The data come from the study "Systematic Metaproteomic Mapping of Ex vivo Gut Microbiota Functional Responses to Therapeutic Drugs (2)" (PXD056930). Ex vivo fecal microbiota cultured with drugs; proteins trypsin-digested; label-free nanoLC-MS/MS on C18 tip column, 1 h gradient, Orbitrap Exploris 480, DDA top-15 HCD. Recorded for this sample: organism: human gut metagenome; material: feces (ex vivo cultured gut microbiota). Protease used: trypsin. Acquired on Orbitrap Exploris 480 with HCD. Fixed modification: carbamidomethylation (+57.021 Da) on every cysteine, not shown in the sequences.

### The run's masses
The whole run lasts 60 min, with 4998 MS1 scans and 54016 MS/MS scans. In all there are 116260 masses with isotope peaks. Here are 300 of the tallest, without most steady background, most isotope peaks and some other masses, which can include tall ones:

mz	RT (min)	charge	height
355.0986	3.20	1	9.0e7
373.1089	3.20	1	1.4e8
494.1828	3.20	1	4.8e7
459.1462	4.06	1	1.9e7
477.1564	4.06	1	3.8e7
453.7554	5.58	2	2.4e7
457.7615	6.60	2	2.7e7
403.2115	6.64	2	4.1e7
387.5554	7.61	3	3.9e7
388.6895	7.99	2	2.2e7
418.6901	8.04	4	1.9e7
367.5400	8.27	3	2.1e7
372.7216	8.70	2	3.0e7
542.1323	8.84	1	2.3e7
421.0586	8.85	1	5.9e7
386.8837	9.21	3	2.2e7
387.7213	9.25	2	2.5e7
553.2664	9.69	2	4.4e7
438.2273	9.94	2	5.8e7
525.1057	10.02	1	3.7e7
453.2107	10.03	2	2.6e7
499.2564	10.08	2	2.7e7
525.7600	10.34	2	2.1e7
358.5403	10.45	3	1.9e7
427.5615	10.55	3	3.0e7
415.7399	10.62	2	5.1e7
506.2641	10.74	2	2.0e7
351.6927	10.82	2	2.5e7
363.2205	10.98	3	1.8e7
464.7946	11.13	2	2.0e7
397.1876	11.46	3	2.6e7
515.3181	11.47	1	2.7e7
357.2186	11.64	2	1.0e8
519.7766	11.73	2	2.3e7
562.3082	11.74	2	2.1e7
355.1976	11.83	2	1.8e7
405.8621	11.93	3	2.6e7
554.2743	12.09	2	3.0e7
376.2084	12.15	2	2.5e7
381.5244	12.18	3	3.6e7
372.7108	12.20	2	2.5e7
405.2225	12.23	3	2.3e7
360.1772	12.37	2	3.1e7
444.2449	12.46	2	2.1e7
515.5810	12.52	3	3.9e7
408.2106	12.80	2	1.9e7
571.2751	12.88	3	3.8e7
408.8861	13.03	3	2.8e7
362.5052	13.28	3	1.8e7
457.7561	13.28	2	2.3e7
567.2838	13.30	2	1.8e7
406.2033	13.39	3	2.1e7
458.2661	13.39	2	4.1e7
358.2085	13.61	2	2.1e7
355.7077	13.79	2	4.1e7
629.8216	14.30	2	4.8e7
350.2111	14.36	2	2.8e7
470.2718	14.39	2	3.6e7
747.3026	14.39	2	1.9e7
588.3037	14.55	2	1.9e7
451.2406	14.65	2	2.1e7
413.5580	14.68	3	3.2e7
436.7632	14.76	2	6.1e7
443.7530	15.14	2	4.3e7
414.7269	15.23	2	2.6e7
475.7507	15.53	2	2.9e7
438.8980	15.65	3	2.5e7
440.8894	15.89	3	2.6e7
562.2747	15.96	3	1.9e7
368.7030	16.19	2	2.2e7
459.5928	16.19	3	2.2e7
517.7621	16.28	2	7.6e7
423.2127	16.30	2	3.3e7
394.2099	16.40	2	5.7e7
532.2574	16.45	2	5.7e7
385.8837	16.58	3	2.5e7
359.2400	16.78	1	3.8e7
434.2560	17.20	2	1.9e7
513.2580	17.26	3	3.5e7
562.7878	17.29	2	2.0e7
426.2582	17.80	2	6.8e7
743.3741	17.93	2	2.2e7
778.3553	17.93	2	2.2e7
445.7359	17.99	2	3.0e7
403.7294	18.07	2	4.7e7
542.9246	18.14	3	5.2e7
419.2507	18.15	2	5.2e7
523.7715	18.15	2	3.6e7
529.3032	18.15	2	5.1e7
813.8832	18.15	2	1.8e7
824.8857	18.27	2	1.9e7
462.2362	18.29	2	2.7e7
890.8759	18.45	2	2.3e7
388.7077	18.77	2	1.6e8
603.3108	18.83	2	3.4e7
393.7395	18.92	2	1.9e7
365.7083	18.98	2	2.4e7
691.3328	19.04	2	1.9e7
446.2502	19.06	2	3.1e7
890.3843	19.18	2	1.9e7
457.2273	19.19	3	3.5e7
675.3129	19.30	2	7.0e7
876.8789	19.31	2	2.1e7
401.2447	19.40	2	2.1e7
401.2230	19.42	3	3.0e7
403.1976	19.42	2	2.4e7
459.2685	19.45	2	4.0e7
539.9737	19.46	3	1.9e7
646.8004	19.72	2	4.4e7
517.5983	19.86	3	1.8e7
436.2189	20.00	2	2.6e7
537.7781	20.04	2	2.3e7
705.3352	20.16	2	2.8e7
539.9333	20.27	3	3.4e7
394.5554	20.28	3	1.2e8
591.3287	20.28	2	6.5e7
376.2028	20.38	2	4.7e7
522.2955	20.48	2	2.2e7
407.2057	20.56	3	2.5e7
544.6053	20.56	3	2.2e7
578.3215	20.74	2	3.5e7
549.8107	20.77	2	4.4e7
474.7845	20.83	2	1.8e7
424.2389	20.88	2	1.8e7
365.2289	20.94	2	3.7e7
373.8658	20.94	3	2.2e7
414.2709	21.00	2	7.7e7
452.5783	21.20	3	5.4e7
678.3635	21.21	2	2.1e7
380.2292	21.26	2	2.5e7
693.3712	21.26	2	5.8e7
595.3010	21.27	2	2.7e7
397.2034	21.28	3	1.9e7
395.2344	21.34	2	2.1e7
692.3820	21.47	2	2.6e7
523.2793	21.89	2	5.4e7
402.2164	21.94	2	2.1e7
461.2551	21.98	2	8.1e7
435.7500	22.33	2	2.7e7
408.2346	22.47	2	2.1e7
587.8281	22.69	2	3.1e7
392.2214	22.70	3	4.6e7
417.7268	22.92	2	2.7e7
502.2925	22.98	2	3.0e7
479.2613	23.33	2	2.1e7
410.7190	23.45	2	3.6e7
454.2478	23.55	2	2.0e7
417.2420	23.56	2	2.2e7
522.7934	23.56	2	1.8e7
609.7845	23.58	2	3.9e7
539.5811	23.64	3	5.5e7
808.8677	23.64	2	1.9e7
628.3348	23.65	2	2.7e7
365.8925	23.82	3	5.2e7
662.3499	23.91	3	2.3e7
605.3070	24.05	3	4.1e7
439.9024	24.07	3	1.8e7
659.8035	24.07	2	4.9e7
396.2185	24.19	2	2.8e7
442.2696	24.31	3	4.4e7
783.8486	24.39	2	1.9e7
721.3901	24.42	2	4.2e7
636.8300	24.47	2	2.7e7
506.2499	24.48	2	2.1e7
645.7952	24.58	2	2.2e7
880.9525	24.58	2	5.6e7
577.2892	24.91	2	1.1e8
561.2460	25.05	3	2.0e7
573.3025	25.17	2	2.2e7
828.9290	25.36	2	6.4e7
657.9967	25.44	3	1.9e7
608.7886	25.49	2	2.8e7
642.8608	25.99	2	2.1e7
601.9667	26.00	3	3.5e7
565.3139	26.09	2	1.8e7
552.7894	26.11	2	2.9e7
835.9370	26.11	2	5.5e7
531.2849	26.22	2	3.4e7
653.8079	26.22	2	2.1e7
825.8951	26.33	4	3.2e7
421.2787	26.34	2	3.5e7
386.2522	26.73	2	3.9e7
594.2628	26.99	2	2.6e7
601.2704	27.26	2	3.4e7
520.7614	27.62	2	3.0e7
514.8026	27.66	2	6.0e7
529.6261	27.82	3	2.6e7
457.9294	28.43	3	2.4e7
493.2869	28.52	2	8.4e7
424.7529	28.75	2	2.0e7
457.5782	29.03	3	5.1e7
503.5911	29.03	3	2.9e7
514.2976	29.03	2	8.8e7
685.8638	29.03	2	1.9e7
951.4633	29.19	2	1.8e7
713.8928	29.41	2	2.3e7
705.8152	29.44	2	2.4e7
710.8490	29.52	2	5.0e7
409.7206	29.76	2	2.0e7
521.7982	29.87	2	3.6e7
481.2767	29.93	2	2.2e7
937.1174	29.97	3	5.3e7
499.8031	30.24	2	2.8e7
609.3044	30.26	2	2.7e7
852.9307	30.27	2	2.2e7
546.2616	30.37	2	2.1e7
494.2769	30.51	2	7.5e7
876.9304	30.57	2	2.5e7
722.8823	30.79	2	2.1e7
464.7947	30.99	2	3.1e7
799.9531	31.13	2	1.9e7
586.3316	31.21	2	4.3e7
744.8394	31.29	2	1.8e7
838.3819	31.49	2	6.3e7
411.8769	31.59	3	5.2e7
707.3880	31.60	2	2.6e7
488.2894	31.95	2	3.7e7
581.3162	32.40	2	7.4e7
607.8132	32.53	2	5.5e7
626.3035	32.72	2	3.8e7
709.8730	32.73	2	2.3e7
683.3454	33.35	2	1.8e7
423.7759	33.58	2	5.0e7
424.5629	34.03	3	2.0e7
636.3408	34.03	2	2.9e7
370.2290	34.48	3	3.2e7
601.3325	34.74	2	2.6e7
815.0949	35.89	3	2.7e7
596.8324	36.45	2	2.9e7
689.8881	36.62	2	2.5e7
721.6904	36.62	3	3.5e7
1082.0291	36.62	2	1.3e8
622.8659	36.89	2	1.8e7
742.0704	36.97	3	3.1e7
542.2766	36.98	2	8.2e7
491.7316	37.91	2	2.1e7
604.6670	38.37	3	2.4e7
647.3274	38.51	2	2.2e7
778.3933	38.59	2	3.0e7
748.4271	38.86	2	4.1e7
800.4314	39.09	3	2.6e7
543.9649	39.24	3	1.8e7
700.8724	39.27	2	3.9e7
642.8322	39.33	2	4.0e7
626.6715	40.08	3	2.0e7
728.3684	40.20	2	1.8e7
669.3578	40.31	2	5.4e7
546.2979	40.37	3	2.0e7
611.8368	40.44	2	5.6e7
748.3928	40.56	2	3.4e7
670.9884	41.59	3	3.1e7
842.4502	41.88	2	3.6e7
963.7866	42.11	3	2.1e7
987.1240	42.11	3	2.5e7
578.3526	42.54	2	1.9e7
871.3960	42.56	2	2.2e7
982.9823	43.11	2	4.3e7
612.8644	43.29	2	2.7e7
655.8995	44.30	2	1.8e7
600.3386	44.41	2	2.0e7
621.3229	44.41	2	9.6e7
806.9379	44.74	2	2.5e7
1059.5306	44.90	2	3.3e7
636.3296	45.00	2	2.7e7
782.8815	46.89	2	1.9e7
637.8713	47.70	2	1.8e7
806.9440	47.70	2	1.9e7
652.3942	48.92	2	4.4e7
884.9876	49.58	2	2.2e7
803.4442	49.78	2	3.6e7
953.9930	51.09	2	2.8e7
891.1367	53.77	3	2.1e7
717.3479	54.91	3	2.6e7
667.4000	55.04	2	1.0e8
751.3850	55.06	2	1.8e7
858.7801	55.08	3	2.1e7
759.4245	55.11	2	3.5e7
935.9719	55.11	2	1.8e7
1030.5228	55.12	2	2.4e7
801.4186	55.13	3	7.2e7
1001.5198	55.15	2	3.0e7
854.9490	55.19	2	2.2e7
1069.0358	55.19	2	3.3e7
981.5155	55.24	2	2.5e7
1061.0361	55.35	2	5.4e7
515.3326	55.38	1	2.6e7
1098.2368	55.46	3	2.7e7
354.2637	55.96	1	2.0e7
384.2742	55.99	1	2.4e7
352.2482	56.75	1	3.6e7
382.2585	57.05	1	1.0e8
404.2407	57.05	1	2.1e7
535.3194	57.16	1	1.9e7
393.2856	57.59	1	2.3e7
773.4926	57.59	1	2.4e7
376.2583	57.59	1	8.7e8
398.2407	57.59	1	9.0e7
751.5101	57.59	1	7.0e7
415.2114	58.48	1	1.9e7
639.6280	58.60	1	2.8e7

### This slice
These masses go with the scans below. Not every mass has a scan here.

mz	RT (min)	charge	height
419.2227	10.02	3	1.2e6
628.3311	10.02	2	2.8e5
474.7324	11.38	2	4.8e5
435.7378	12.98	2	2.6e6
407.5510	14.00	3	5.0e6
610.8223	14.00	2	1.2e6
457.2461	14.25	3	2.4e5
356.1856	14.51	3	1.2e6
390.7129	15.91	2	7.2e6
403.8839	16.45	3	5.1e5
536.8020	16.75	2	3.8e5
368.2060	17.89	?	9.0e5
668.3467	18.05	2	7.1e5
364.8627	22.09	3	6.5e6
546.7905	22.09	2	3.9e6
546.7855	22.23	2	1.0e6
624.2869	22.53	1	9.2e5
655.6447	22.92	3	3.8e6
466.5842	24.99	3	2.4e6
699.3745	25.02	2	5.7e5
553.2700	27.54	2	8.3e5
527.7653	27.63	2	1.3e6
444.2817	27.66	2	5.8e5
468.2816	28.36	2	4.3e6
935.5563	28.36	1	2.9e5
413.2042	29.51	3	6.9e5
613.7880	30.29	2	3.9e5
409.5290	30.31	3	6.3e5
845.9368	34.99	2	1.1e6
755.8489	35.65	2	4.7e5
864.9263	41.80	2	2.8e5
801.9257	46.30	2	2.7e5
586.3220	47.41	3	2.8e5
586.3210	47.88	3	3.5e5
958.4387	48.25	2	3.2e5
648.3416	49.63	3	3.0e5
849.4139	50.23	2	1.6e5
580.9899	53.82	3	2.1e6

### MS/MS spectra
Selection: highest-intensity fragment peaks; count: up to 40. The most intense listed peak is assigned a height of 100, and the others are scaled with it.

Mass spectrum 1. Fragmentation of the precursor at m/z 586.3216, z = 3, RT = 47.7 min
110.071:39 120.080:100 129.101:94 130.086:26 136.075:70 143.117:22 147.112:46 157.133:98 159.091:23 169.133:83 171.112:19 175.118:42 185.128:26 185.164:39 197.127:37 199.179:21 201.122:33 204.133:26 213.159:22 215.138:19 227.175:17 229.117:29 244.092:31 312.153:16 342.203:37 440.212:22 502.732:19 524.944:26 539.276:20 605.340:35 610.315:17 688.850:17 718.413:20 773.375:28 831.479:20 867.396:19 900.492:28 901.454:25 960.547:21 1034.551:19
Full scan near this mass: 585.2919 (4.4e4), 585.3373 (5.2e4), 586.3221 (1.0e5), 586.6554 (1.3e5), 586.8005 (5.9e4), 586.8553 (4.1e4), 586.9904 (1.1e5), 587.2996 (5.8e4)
Annotation: 147.112 (y1 +K), 204.133 (y2 +G), 1034.551 (y9), 688.850 (y12^2 +DQV), 524.944 (y14^3 +PV), 185.128 (b2 +AL), 129.101 (y1-H2O), 130.086 (y1-NH3), 157.133 (a2)
Possible identities:
- ALPVDQVLEM(ox)LKAEGK (prob. 90%)

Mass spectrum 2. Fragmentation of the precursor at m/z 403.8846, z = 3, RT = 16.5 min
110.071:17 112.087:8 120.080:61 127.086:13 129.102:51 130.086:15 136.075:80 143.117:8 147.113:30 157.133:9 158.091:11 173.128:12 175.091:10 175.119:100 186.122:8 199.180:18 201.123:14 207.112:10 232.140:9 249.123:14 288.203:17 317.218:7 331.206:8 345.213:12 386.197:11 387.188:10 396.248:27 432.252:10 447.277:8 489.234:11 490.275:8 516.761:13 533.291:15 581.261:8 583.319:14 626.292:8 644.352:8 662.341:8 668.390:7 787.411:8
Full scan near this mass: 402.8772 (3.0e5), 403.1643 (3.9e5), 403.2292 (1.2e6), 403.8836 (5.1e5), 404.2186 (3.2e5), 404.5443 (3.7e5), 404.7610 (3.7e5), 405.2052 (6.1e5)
Annotation: 175.119 (y1 +R), 232.140 (y2 +G), 489.234 (y5 +AGE), 626.292 (y6 +H), 158.091 (y1-NH3), 186.122 (a2), 110.071 (imm. H), 112.087 (imm. R-NH3)
Possible identities:
- VNVGTLHAGEGR (prob. 65%)
- KEEMFLGSIR (prob. 5%)

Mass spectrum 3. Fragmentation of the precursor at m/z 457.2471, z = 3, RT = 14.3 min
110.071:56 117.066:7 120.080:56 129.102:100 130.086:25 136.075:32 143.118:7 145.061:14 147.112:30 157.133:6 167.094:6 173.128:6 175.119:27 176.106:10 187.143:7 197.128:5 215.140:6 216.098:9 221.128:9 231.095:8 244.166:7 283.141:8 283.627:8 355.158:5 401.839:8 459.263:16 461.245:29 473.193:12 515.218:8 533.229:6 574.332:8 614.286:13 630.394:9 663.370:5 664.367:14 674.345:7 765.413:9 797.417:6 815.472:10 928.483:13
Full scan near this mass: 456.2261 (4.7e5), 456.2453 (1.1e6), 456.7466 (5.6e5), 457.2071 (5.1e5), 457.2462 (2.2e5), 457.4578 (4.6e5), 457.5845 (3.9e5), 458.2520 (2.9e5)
Annotation: none
Possible identities: unidentified

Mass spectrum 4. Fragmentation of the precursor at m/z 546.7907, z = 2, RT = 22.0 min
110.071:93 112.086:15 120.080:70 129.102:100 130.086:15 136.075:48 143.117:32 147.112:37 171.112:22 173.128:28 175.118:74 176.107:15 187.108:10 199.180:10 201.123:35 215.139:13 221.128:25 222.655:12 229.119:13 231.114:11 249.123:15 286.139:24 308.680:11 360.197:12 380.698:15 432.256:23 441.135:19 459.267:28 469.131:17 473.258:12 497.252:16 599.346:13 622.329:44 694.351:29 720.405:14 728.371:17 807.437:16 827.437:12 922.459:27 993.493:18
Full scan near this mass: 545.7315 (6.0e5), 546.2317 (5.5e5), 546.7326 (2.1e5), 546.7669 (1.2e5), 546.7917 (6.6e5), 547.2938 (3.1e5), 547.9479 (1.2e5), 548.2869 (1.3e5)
Annotation: 175.118 (y1 +R), 432.256 (y3 +KE), 694.351 (y5 +FD), 807.437 (y6 +L), 922.459 (y7 +D), 993.493 (y8 +A), 497.252 (y8^2), 171.112 (b2 +VA), 286.139 (b3 +D), 143.117 (a2), 112.086 (imm. R-NH3), 120.080 (imm. F)
Possible identities:
- VADLFDKER (prob. 99%)

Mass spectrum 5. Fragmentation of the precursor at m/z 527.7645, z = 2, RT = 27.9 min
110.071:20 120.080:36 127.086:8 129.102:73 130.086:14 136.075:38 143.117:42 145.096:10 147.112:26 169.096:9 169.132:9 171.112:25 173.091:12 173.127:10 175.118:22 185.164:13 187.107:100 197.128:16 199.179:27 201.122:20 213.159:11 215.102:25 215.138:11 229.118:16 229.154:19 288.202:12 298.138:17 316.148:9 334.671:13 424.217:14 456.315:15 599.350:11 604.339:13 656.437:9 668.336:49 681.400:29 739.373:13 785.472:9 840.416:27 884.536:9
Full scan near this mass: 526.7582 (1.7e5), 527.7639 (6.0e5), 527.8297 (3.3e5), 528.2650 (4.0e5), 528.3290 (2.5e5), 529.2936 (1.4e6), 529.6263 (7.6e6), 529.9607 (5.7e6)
Annotation: 147.112 (y1 +K), 424.217 (y4 +GGY), 668.336 (y6 +PF), 334.671 (y6^2), 739.373 (y7 +A), 840.416 (y8 +T), 215.102 (b2 +DV), 316.148 (b3 +T), 129.102 (y1-H2O), 130.086 (y1-NH3), 298.138 (b3-H2O), 187.107 (a2), 145.096 (int TA-CO), 169.096 (int AP), 173.091 (int TA), 173.127 (int VT-CO), 201.122 (int VT), 120.080 (imm. F), 136.075 (imm. Y)
Possible identities:
- DVTAPFGGYK (prob. 99%)

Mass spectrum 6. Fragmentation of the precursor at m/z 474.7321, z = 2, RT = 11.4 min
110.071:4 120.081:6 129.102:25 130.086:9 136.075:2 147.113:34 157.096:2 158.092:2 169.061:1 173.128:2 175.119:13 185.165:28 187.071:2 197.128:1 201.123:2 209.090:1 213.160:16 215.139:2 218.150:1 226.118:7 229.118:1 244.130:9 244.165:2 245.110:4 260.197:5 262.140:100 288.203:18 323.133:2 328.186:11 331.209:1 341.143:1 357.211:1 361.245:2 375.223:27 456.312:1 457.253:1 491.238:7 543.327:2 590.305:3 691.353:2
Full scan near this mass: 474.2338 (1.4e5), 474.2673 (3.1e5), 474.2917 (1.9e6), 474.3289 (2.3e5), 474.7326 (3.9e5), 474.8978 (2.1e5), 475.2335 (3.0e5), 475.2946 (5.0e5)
Annotation: 175.119 (y1 +R), 331.209 (y3 +GV), 491.238 (y4 +C), 590.305 (y5 +V), 691.353 (y6 +T), 187.071 (b2 +EG), 158.092 (y1-NH3), 169.061 (b2-H2O), 341.143 (b4-H2O)
Possible identities:
- EGATVCGVR (prob. 90%)

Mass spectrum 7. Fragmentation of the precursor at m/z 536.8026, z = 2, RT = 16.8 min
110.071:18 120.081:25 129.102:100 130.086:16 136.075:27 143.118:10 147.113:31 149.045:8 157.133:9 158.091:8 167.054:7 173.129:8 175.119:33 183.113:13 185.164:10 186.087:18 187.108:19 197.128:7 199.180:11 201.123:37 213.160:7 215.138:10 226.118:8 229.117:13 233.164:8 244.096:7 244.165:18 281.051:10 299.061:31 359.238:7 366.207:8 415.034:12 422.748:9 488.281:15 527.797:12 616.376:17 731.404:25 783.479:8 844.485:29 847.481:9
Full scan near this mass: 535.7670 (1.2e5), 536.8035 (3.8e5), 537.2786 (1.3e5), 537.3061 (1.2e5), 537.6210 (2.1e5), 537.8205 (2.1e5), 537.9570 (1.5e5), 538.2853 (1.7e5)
Annotation: 175.119 (y1 +R), 359.238 (y3 +IA), 488.281 (y4 +E), 616.376 (y5 +K), 731.404 (y6 +D), 366.207 (y6^2), 844.485 (y7 +L), 422.748 (y7^2), 229.117 (b2 +EV), 158.091 (y1-NH3), 201.123 (a2), 527.797 (precursor-H2O^2)
Possible identities:
- EVLDKEIAR (prob. 95%)

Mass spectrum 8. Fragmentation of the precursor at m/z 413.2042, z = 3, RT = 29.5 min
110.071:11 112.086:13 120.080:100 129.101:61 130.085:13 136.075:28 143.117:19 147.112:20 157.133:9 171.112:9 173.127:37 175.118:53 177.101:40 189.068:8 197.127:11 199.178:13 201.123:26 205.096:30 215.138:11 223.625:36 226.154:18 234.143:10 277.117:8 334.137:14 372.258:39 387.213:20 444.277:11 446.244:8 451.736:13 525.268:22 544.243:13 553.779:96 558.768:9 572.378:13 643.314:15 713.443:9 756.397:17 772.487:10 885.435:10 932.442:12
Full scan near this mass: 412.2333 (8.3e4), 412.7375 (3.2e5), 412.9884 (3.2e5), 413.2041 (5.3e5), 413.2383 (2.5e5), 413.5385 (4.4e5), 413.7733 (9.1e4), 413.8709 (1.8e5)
Annotation: 175.118 (y1 +R), 446.244 (y3 +RD), 223.625 (y3^2), 387.213 (y6^2 +LVD), 451.736 (y7^2 +E), 525.268 (y8^2 +F), 553.779 (y9^2 +G), 189.068 (b2 +MG), 544.243 (y4-NH3), 643.314 (y5-NH3), 756.397 (y6-NH3), 885.435 (y7-NH3), 177.101 (int GF-CO), 205.096 (int GF), 277.117 (int FE), 334.137 (int GFE), 112.086 (imm. R-NH3), 120.080 (imm. F)
Possible identities:
- MGFELVDRDR (prob. 99%)

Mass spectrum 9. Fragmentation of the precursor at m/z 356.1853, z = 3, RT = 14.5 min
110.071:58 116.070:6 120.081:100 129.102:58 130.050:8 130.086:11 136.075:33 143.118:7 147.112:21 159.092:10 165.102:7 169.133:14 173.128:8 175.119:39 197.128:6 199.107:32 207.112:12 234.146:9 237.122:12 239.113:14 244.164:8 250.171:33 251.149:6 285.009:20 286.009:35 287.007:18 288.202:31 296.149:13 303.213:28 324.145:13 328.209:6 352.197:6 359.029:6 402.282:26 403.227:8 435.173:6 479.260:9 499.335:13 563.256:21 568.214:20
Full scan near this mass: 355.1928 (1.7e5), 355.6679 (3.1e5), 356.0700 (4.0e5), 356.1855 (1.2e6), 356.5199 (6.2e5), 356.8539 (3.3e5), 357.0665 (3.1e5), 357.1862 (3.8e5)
Annotation: 175.119 (y1 +R), 303.213 (y2 +K), 402.282 (y3 +V), 499.335 (y4 +P), 250.171 (y4^2), 324.145 (b2 +HW), 568.214 (b4 +ED), 435.173 (b3-H2O), 296.149 (a2), 110.071 (imm. H), 159.092 (imm. W)
Possible identities:
- HWEDPVKR (prob. 99%)

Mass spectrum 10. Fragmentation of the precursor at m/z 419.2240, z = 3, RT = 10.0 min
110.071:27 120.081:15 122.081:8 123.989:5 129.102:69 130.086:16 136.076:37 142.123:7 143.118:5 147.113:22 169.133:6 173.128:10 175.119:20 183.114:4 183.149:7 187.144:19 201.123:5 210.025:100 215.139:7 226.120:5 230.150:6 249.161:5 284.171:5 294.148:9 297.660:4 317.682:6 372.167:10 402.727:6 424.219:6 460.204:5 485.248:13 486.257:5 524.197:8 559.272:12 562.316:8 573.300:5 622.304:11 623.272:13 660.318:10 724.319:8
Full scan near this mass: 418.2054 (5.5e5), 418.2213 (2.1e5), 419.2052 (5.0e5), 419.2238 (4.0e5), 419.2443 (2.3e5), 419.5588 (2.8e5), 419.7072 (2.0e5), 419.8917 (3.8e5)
Annotation: 147.113 (y1 +K), 424.219 (y3 +YN), 317.682 (y5^2 +PL), 485.248 (b4), 622.304 (b5 +H), 129.102 (y1-H2O), 130.086 (y1-NH3), 110.071 (imm. H), 136.076 (imm. Y)
Possible identities:
- DNVRHPLYNK (prob. 90%)

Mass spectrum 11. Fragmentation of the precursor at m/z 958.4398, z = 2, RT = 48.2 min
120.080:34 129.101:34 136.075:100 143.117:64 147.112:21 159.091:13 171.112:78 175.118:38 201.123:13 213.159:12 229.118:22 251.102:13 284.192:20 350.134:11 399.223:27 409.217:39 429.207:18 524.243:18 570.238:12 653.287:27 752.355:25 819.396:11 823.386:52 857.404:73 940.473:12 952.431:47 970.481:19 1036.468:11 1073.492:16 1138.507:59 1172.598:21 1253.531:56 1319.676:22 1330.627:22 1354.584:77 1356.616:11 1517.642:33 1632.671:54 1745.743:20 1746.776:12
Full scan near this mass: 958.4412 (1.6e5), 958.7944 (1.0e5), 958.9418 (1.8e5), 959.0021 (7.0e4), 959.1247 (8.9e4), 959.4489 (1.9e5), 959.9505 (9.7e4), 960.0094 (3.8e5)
Annotation: 175.118 (y1 +R), 409.217 (y3 +YA), 524.243 (y4 +D), 653.287 (y5 +E), 752.355 (y6 +V), 823.386 (y7 +A), 952.431 (y8 +E), 1138.507 (y9 +W), 1253.531 (y10 +D), 1354.584 (y11 +T), 1517.642 (y12 +Y), 1632.671 (y13 +D), 1745.743 (y14 +I), 171.112 (b2 +AV), 284.192 (b3 +I), 399.223 (b4 +D), 143.117 (a2), 201.123 (int ID-CO), 213.159 (int VI), 229.118 (int ID), 350.134 (int DYA), 136.075 (imm. Y), 159.091 (imm. W)
Possible identities:
- AVIDYTDWEAVEDYAR (prob. 99%)

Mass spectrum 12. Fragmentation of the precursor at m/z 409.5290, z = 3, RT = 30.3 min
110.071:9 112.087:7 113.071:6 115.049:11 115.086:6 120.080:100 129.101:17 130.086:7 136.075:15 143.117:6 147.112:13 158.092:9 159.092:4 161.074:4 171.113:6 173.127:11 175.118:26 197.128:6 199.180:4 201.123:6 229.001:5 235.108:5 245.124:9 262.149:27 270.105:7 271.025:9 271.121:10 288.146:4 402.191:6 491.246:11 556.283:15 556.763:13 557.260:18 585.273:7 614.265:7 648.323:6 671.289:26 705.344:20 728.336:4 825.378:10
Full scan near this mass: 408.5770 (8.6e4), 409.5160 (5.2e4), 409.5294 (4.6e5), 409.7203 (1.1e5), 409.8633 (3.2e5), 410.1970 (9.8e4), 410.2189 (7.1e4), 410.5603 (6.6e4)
Annotation: 175.118 (y1 +R), 262.149 (y2 +S), 556.283 (y4 +FF), 728.336 (y6 +GD), 825.378 (y7 +P), 491.246 (y8^2 +R), 556.763 (y9^2 +M), 585.273 (y10^2 +G), 115.049 (b2 +GG), 402.191 (b4 +MR), 671.289 (b7 +PGD), 158.092 (y1-NH3), 245.124 (y2-NH3), 235.108 (int FS), 270.105 (int PGD), 288.146 (int MR), 112.087 (imm. R-NH3), 120.080 (imm. F)
Possible identities:
- GGMRPGDFFSR (prob. 99%)

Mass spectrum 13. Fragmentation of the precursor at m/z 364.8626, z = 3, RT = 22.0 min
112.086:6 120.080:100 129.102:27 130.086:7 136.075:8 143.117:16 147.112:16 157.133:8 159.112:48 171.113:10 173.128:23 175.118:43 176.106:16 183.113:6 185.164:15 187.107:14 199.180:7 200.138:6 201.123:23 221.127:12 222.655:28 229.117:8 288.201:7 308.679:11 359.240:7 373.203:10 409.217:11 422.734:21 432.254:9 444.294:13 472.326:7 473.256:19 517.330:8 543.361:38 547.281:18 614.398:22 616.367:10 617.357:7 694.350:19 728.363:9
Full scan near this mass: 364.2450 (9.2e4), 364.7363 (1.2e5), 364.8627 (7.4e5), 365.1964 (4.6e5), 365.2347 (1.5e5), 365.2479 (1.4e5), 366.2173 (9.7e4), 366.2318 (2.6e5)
Same neutral mass as scan 4, in a different charge state and at about the same time. Shared peaks include that scan's b2, y1, y3 and y5.
Annotation: 175.118 (y1 +R), 432.254 (y3 +KE), 547.281 (y4 +D), 694.350 (y5 +F), 171.113 (b2 +VA), 143.117 (a2), 112.086 (imm. R-NH3), 120.080 (imm. F)
Possible identities:
- VADLFDKER (prob. 90%)

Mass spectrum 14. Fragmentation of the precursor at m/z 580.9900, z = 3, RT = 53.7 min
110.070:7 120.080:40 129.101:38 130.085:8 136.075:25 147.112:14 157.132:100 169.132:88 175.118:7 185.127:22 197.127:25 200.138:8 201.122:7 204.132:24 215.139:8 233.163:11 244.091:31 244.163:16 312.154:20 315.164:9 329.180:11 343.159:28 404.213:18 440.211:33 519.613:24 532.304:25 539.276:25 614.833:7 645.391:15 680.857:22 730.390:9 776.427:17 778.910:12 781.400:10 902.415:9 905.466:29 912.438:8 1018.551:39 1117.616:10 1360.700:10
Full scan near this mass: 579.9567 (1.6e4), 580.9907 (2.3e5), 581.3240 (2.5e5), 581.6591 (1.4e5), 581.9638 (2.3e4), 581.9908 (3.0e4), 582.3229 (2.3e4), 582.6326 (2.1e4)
Against scan 1, the neutral mass is about 15.99 Da lighter. Recurring here: scan 1's b2, y1 and y2. Shifted by that mass, divided by the ion's charge: scan 1's y9 to 1018.551, y12^2 to 680.857, y14^3 to 519.613.
Annotation: 147.112 (y1 +K), 204.132 (y2 +G), 404.213 (y4 +AE), 532.304 (y5 +K), 645.391 (y6 +L), 776.427 (y7 +M), 905.466 (y8 +E), 1018.551 (y9 +L), 1117.616 (y10 +V), 1360.700 (y12 +DQ), 680.857 (y12^2), 730.390 (y13^2 +V), 778.910 (y14^2 +P), 519.613 (y14^3), 185.127 (b2 +AL), 129.101 (y1-H2O), 130.085 (y1-NH3), 315.164 (y3-H2O), 614.833 (y11-NH3^2), 157.132 (a2), 169.132 (int PV-CO), 197.127 (int PV), 200.138 (int KA), 244.091 (int DQ), 312.154 (int PVD), 329.180 (int KAE), 343.159 (int VDQ), 440.211 (int PVDQ), 539.276 (int PVDQV)
Possible identities:
- ALPVDQVLEMLKAEGK (prob. 99%)

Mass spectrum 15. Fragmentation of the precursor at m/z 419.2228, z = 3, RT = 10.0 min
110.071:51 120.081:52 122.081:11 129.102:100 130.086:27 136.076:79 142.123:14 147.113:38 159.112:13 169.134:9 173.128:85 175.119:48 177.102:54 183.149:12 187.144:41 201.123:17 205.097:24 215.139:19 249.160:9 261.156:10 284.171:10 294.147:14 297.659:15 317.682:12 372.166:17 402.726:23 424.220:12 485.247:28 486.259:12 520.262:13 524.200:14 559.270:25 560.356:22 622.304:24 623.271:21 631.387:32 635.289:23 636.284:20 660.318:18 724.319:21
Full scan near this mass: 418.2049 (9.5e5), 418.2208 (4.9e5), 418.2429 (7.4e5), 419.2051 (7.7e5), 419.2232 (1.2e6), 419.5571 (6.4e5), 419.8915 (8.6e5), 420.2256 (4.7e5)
The same precursor as scan 10 and at about the same time. Shared peaks include that scan's b4, b5, y1, y3 and y5^2.
Annotation: 147.113 (y1 +K), 261.156 (y2 +N), 424.220 (y3 +Y), 317.682 (y5^2 +PL), 485.247 (b4), 622.304 (b5 +H), 129.102 (y1-H2O), 130.086 (y1-NH3), 110.071 (imm. H), 136.076 (imm. Y)
Possible identities:
- DNVRHPLYNK (prob. 99%)

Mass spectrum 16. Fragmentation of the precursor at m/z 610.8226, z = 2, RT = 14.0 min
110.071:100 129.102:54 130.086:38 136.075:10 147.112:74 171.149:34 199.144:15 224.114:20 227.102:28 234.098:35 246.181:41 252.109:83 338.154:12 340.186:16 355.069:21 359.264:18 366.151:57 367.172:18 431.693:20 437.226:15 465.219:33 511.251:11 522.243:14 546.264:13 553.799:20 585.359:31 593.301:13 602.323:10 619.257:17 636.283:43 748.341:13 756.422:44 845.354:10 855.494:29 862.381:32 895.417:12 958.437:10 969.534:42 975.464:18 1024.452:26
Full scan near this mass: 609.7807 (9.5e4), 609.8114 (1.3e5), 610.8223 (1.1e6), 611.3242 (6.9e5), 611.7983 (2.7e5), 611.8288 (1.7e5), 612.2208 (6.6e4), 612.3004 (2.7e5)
Annotation: 147.112 (y1 +K), 246.181 (y2 +V), 359.264 (y3 +L), 585.359 (y5 +PE), 756.422 (y7 +GN), 855.494 (y8 +V), 969.534 (y9 +N), 553.799 (y10^2 +H), 252.109 (b3 +GGH), 366.151 (b4 +N), 465.219 (b5 +V), 522.243 (b6 +G), 636.283 (b7 +N), 367.172 (b8^2 +P), 862.381 (b9 +E), 431.693 (b9^2), 975.464 (b10 +L), 129.102 (y1-H2O), 130.086 (y1-NH3), 234.098 (b3-H2O), 619.257 (b7-NH3), 845.354 (b9-NH3), 958.437 (b10-NH3), 224.114 (a3), 338.154 (a4), 437.226 (a5), 227.102 (int PE), 340.186 (int PEL), 110.071 (imm. H)
Possible identities:
- GGHNVGNPELVK (prob. 99%)

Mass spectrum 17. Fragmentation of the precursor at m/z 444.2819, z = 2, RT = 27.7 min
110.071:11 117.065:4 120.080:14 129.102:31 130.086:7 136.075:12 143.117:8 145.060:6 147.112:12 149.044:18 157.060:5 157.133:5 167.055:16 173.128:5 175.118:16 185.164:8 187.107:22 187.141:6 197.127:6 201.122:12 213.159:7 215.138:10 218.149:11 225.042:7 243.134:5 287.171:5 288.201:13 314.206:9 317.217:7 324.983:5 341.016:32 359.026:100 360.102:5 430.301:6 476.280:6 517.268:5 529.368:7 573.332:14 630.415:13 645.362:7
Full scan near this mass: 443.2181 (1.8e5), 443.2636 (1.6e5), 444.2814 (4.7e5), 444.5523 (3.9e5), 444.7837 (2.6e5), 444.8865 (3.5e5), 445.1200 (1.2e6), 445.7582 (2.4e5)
Annotation: 147.112 (y1 +K), 218.149 (y2 +A), 317.217 (y3 +V), 430.301 (y4 +L), 529.368 (y5 +V), 630.415 (y6 +T), 145.060 (b2 +SG), 129.102 (y1-H2O), 130.086 (y1-NH3), 201.122 (y2-NH3), 117.065 (a2)
Possible identities:
- SGLTVLVAK (prob. 99%)

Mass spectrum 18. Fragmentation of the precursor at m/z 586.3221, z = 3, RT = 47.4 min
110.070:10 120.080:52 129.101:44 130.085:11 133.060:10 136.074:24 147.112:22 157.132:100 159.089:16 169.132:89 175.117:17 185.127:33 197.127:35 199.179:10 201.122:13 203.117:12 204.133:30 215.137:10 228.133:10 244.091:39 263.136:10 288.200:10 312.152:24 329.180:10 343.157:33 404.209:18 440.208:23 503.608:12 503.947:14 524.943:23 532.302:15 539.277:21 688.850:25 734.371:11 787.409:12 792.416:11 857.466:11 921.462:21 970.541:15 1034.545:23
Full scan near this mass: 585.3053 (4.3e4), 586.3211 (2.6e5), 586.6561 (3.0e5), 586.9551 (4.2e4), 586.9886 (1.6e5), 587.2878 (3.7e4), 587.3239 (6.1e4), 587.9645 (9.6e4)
Same precursor as scan 1 and at about the same time. The peaks in common include that scan's b2, y1, y2, y9, y12^2 and y14^3.
Annotation: 147.112 (y1 +K), 204.133 (y2 +G), 404.209 (y4 +AE), 532.302 (y5 +K), 792.416 (y7 +M(ox)L), 921.462 (y8 +E), 1034.545 (y9 +L), 688.850 (y12^2 +DQV), 524.943 (y14^3 +PV), 185.127 (b2 +AL), 129.101 (y1-H2O), 130.085 (y1-NH3), 857.466 (y8-CH4SO), 970.541 (y9-CH4SO), 157.132 (a2), 312.152 (int PVD), 329.180 (int KAE), 343.157 (int VDQ), 440.208 (int PVDQ), 539.277 (int PVDQV)
Possible identities:
- ALPVDQVLEM(ox)LKAEGK (prob. 99%)

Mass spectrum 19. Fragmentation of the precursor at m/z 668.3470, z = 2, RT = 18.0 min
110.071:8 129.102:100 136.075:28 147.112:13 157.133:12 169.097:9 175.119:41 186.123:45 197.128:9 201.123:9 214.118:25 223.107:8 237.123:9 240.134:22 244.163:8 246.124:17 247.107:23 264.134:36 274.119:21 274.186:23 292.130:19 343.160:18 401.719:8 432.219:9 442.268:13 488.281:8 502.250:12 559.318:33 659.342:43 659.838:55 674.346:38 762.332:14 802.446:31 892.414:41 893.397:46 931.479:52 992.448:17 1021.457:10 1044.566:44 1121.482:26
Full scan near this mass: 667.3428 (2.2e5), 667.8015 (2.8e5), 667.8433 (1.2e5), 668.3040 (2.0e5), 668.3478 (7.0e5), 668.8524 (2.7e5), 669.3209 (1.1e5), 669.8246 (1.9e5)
Annotation: 175.119 (y1 +R), 488.281 (y4 +ALE), 559.318 (y5 +A), 674.346 (y6 +D), 802.446 (y7 +K), 401.719 (y7^2), 931.479 (y8 +E), 1044.566 (y9 +I), 292.130 (b2 +QY), 274.119 (b2-H2O), 264.134 (a2), 659.342 (precursor-H2O^2), 659.838 (precursor-NH3^2), 136.075 (imm. Y)
Possible identities:
- QYIEKDAALER (prob. 99%)

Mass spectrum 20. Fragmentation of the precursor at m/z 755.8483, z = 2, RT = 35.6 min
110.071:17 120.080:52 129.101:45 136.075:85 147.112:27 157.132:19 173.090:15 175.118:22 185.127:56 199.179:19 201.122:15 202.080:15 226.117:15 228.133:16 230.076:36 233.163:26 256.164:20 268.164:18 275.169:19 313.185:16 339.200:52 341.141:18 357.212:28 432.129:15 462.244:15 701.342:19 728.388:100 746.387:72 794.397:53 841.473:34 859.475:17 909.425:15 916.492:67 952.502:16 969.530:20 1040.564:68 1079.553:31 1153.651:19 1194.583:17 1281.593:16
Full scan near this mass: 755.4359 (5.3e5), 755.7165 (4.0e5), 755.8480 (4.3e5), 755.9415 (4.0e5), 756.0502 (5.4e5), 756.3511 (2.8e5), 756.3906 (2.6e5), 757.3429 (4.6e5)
Annotation: 175.118 (y1 +R), 462.244 (y3 +WT), 746.387 (y7), 859.475 (y8 +L), 916.492 (y9 +G), 1079.553 (y10 +Y), 1194.583 (y11 +D), 230.076 (b2 +ND), 432.129 (b4 +SD), 728.388 (y7-H2O), 841.473 (y8-H2O), 202.080 (a2), 228.133 (int GLG), 136.075 (imm. Y)
Possible identities:
- NDSDYGLGGAVWTR (prob. 99%)

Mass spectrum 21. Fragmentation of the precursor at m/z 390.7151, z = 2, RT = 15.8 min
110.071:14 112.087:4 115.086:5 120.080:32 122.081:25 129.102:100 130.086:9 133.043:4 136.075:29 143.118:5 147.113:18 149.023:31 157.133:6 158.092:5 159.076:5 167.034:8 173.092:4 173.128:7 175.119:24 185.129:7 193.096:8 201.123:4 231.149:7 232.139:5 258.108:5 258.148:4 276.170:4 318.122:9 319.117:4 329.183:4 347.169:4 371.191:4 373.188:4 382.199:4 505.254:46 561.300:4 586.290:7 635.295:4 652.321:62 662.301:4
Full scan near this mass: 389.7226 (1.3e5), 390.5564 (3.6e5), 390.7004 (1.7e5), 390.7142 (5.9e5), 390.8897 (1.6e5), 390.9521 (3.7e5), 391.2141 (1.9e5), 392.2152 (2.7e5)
Annotation: none
Possible identities: unassigned

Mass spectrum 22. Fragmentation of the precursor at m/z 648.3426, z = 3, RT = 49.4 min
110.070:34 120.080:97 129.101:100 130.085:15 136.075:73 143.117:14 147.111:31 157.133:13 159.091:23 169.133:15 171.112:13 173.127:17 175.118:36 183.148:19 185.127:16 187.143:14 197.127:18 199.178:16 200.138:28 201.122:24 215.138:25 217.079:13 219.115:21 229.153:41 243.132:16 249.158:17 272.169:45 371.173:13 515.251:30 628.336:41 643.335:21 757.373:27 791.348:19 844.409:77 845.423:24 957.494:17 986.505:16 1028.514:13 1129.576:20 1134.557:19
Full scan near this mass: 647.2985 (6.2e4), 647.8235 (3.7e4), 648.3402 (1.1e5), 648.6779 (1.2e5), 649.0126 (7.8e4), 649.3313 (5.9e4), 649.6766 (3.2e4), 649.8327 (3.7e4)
Annotation: 175.118 (y1 +R), 272.169 (y2 +P), 515.251 (y4 +NE), 628.336 (y5 +L), 757.373 (y6 +E), 844.409 (y7 +S), 957.494 (y8 +L), 1129.576 (y10 +TA), 200.138 (b2 +AK), 986.505 (b9), 371.173 (int PCL)
Possible identities:
- AKMPCLITALSELNEPR (prob. 99%)

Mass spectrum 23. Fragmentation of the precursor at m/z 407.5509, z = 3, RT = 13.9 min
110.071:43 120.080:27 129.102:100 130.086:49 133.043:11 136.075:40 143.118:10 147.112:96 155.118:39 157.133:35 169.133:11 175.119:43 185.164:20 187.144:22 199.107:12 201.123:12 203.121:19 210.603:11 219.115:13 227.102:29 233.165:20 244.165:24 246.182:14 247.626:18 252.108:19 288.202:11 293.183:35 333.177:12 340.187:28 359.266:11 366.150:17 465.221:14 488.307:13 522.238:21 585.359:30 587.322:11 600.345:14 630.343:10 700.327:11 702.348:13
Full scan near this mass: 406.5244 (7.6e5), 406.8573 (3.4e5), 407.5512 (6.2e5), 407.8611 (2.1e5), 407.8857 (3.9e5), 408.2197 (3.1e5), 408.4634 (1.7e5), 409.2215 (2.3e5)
The same neutral mass as scan 16, at another charge and at about the same time. Shared peaks include scan 16's b3, b4, b5, b6, y1, y2, y3 and y5.
Annotation: 147.112 (y1 +K), 246.182 (y2 +V), 359.266 (y3 +L), 488.307 (y4 +E), 585.359 (y5 +P), 293.183 (y5^2), 252.108 (b3 +GGH), 366.150 (b4 +N), 465.221 (b5 +V), 522.238 (b6 +G), 129.102 (y1-H2O), 130.086 (y1-NH3), 340.187 (int PEL), 110.071 (imm. H)
Possible identities:
- GGHNVGNPELVK (prob. 99%)

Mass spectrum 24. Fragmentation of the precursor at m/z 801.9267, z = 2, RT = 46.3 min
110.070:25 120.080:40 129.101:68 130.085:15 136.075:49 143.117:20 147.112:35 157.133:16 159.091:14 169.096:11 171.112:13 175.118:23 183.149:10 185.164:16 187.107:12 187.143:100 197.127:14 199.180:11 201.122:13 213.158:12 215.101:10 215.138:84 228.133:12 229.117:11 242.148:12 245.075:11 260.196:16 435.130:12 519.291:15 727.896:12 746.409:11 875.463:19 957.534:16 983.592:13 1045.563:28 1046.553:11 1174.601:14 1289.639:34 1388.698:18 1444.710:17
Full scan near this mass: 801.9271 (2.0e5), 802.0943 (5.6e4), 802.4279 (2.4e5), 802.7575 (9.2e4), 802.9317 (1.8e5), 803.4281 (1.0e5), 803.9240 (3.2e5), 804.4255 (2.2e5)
Annotation: 147.112 (y1 +K), 260.196 (y2 +L), 519.291 (y4 +CV), 746.409 (y6 +NL), 875.463 (y7 +E), 1045.563 (y9 +GL), 1174.601 (y10 +E), 1289.639 (y11 +D), 1388.698 (y12 +V), 215.138 (b2 +TL), 129.101 (y1-H2O), 130.085 (y1-NH3), 197.127 (b2-H2O), 187.143 (a2), 143.117 (int GL-CO), 171.112 (int GL), 185.164 (int LV-CO), 187.107 (int VD-CO), 213.158 (int LV), 215.101 (int VD), 228.133 (int NL), 245.075 (int DE)
Possible identities:
- TLVDEGLENLCVLK (prob. 99%)

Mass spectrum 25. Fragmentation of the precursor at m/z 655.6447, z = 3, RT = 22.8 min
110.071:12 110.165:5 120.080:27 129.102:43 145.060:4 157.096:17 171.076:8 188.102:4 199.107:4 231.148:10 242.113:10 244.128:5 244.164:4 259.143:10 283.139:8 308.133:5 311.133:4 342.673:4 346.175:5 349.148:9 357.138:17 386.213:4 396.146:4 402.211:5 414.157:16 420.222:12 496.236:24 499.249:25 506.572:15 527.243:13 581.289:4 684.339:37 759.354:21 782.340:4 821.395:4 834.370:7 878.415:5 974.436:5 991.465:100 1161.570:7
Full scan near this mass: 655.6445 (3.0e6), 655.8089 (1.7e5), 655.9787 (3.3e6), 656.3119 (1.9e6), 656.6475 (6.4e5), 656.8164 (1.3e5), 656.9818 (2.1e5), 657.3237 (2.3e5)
Annotation: 244.164 (y2 +PK), 129.102 (y1-H2O), 402.211 (b10-H2O^2)
Possible identities:
- GAQGPAGPKGEPGQDGEMGPK (prob. 60%)
- FHSASASRNEGGNSESSLK (prob. 15%)

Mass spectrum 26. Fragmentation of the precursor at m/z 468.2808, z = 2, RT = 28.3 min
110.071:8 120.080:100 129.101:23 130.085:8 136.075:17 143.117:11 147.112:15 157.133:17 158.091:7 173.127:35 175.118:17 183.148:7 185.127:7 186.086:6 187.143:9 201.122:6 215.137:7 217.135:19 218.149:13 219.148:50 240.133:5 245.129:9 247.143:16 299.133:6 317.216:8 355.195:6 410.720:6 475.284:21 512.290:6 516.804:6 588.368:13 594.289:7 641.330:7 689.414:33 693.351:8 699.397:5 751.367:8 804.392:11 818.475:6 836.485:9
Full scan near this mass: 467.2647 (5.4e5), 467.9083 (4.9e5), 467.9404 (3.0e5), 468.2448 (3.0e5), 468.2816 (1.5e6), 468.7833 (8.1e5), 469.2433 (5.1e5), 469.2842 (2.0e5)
Annotation: 147.112 (y1 +K), 218.149 (y2 +A), 317.216 (y3 +V), 475.284 (y5 +GT), 588.368 (y6 +I), 689.414 (y7 +T), 836.485 (y8 +F), 247.143 (b2 +VF), 129.101 (y1-H2O), 130.085 (y1-NH3), 201.122 (y2-NH3), 818.475 (y8-H2O), 219.148 (a2), 187.143 (int TI-CO), 215.137 (int TI), 120.080 (imm. F)
Possible identities:
- VFTIGTVAK (prob. 99%)

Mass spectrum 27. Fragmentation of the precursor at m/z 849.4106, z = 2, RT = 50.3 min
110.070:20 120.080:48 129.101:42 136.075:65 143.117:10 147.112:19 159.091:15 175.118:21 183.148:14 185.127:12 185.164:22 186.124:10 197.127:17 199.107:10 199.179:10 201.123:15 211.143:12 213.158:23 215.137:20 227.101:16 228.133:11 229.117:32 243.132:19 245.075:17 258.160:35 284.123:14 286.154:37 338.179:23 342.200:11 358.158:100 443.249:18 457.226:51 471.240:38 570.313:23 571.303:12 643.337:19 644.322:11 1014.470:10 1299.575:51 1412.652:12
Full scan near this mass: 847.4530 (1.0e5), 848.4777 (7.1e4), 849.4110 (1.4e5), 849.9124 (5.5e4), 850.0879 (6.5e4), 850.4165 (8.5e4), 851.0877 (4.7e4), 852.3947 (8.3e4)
Annotation: 175.118 (y1 +R), 338.179 (y2 +Y), 1299.575 (y11), 1412.652 (y12 +L), 286.154 (b2 +WV), 258.160 (a2), 120.080 (imm. F), 136.075 (imm. Y), 159.091 (imm. W)
Possible identities:
- WVLPSTAEVFDDYR (prob. 90%)

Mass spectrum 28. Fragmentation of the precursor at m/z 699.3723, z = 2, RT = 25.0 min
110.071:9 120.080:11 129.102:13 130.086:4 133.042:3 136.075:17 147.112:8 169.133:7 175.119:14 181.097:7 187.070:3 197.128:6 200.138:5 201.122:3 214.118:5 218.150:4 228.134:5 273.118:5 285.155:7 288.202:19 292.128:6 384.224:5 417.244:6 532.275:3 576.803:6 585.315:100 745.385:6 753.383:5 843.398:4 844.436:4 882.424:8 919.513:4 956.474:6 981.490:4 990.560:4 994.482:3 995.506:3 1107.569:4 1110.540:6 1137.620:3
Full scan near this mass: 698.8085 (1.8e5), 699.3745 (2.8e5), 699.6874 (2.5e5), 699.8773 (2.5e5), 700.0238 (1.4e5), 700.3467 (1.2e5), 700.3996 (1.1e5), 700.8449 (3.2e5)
Annotation: 175.119 (y1 +R), 288.202 (y2 +I), 417.244 (y3 +E), 532.275 (y4 +D), 585.315 (y10^2), 981.490 (b9), 1110.540 (b10 +E), 843.398 (y7-NH3), 956.474 (y8-NH3), 576.803 (y10-NH3^2), 201.122 (a2), 169.133 (int PV-CO), 197.128 (int PV)
Possible identities:
- LDPVIGRDDEIR (prob. 90%)

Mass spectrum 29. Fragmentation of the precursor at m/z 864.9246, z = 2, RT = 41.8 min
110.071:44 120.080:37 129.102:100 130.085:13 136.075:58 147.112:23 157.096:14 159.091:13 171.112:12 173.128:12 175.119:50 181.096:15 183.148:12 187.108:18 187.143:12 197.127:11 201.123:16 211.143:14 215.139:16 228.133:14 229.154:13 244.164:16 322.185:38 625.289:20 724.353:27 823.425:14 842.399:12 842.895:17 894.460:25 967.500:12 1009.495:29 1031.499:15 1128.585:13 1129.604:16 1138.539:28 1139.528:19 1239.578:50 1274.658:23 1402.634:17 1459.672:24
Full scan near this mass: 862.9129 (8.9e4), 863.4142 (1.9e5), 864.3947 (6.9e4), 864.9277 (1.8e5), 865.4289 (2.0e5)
Annotation: 175.119 (y1 +R), 322.185 (y2 +F), 625.289 (y5 +STD), 724.353 (y6 +V), 823.425 (y7 +V), 894.460 (y8 +A), 1009.495 (y9 +D), 1138.539 (y10 +E), 1239.578 (y11 +T), 1402.634 (y12 +Y), 1459.672 (y13 +G), 157.096 (b2 +GV), 129.102 (a2), 171.112 (int LG), 187.108 (int VS), 120.080 (imm. F), 136.075 (imm. Y)
Possible identities:
- GVLGYTEDAVVSTDFR (prob. 99%)

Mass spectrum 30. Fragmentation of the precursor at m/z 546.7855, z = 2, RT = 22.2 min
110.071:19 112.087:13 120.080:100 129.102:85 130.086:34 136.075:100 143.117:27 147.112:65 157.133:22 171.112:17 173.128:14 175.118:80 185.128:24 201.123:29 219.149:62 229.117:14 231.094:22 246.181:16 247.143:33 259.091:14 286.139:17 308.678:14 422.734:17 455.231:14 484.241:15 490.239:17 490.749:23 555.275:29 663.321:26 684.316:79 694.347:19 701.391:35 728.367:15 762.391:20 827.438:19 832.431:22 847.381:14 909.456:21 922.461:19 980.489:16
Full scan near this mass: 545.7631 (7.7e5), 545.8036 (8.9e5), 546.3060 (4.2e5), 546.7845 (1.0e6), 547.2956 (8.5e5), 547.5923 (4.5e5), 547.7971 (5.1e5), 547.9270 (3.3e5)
Same neutral mass as scan 13, at another charge and at about the same time. Recurring here: scan 13's b2, y1 and y5.
Annotation: 175.118 (y1 +R), 694.347 (y5), 922.461 (y7 +DL), 171.112 (b2 +VA), 286.139 (b3 +D), 143.117 (a2), 112.087 (imm. R-NH3), 120.080 (imm. F)
Possible identities:
- VADLFDKER (prob. 70%)
- GIM(ox)RQMNVK (prob. 5%)

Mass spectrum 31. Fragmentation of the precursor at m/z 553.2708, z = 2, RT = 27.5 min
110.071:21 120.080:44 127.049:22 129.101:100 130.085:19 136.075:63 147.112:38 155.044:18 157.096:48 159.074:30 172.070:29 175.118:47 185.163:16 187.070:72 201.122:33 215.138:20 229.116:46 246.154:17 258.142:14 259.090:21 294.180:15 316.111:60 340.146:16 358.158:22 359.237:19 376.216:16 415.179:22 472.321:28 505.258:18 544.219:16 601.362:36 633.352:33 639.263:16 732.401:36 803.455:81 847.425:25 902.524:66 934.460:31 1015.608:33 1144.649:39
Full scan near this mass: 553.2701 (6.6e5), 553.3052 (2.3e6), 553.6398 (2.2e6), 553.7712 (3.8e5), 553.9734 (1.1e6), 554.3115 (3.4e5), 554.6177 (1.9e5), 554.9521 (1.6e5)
Annotation: 175.118 (y1 +R), 246.154 (y2 +A), 359.237 (y3 +L), 472.321 (y4 +L), 601.362 (y5 +E), 732.401 (y6 +M), 847.425 (y7 +D), 934.460 (y8 +S), 172.070 (b2 +GN), 155.044 (b2-NH3)
Possible identities:
- GNSDMELLAR (prob. 99%)
Likely interfering peptide: VGEEVEIVGIKETQK [z=3] - 147.112 (y1), 157.096 (b2), 376.216 (y3), 415.179 (b4), 505.258 (y4), 633.352 (y5), 803.455 (y7), 902.524 (y8), 1015.608 (y9), 1144.649 (y10)

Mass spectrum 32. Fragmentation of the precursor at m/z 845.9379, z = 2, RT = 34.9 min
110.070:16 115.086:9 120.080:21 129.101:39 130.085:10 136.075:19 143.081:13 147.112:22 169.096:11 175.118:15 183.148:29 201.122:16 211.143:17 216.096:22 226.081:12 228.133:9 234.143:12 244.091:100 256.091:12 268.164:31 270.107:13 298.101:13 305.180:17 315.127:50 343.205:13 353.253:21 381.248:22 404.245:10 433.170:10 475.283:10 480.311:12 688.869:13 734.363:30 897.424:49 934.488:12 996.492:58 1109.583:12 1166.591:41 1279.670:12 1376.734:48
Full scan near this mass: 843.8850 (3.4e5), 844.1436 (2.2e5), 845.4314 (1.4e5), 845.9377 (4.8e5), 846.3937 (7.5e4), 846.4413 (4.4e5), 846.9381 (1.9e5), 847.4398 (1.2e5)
Annotation: 147.112 (y1 +K), 234.143 (y2 +S), 305.180 (y3 +A), 404.245 (y4 +V), 475.283 (y5 +A), 734.363 (y8 +GSD), 897.424 (y9 +Y), 996.492 (y10 +V), 1109.583 (y11 +I), 1166.591 (y12 +G), 1279.670 (y13 +L), 1376.734 (y14 +P), 688.869 (y14^2), 244.091 (b2 +NE), 315.127 (b3 +A), 129.101 (y1-H2O), 130.085 (y1-NH3), 226.081 (b2-H2O), 298.101 (b3-NH3), 216.096 (a2), 169.096 (int AP), 183.148 (int PL-CO), 211.143 (int PL), 268.164 (int PLG), 381.248 (int PLGI), 480.311 (int PLGIV), 136.075 (imm. Y)
Possible identities:
- NEAPLGIVYGSDAVASK (prob. 99%)

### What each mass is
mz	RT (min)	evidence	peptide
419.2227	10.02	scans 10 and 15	DNVRHPLYNK
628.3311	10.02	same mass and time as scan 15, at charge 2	DNVRHPLYNK
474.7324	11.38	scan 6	EGATVCGVR
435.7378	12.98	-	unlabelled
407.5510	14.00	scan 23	GGHNVGNPELVK
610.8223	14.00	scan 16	GGHNVGNPELVK
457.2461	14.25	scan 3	unlabelled
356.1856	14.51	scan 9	HWEDPVKR
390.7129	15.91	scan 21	unlabelled
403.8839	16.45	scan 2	VNVGTLHAGEGR (uncertain)
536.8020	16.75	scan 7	EVLDKEIAR
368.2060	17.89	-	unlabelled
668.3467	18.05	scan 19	QYIEKDAALER
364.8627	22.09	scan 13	VADLFDKER
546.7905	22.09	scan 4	VADLFDKER
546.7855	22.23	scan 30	VADLFDKER (uncertain)
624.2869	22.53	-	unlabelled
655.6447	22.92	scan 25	GAQGPAGPKGEPGQDGEMGPK (uncertain)
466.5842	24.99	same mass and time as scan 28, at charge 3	LDPVIGRDDEIR
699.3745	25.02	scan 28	LDPVIGRDDEIR
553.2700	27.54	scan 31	GNSDMELLAR
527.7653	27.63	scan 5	DVTAPFGGYK
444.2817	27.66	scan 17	SGLTVLVAK
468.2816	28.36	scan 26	VFTIGTVAK
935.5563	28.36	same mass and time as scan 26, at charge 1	VFTIGTVAK
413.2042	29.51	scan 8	MGFELVDRDR
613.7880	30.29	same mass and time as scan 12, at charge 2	GGMRPGDFFSR
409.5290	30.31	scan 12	GGMRPGDFFSR
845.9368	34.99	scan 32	NEAPLGIVYGSDAVASK
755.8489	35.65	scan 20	NDSDYGLGGAVWTR
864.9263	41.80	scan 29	GVLGYTEDAVVSTDFR
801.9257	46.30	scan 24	TLVDEGLENLCVLK
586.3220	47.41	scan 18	ALPVDQVLEM(ox)LKAEGK
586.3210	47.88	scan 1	ALPVDQVLEM(ox)LKAEGK
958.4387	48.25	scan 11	AVIDYTDWEAVEDYAR
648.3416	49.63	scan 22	AKMPCLITALSELNEPR
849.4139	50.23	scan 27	WVLPSTAEVFDDYR
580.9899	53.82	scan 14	ALPVDQVLEMLKAEGK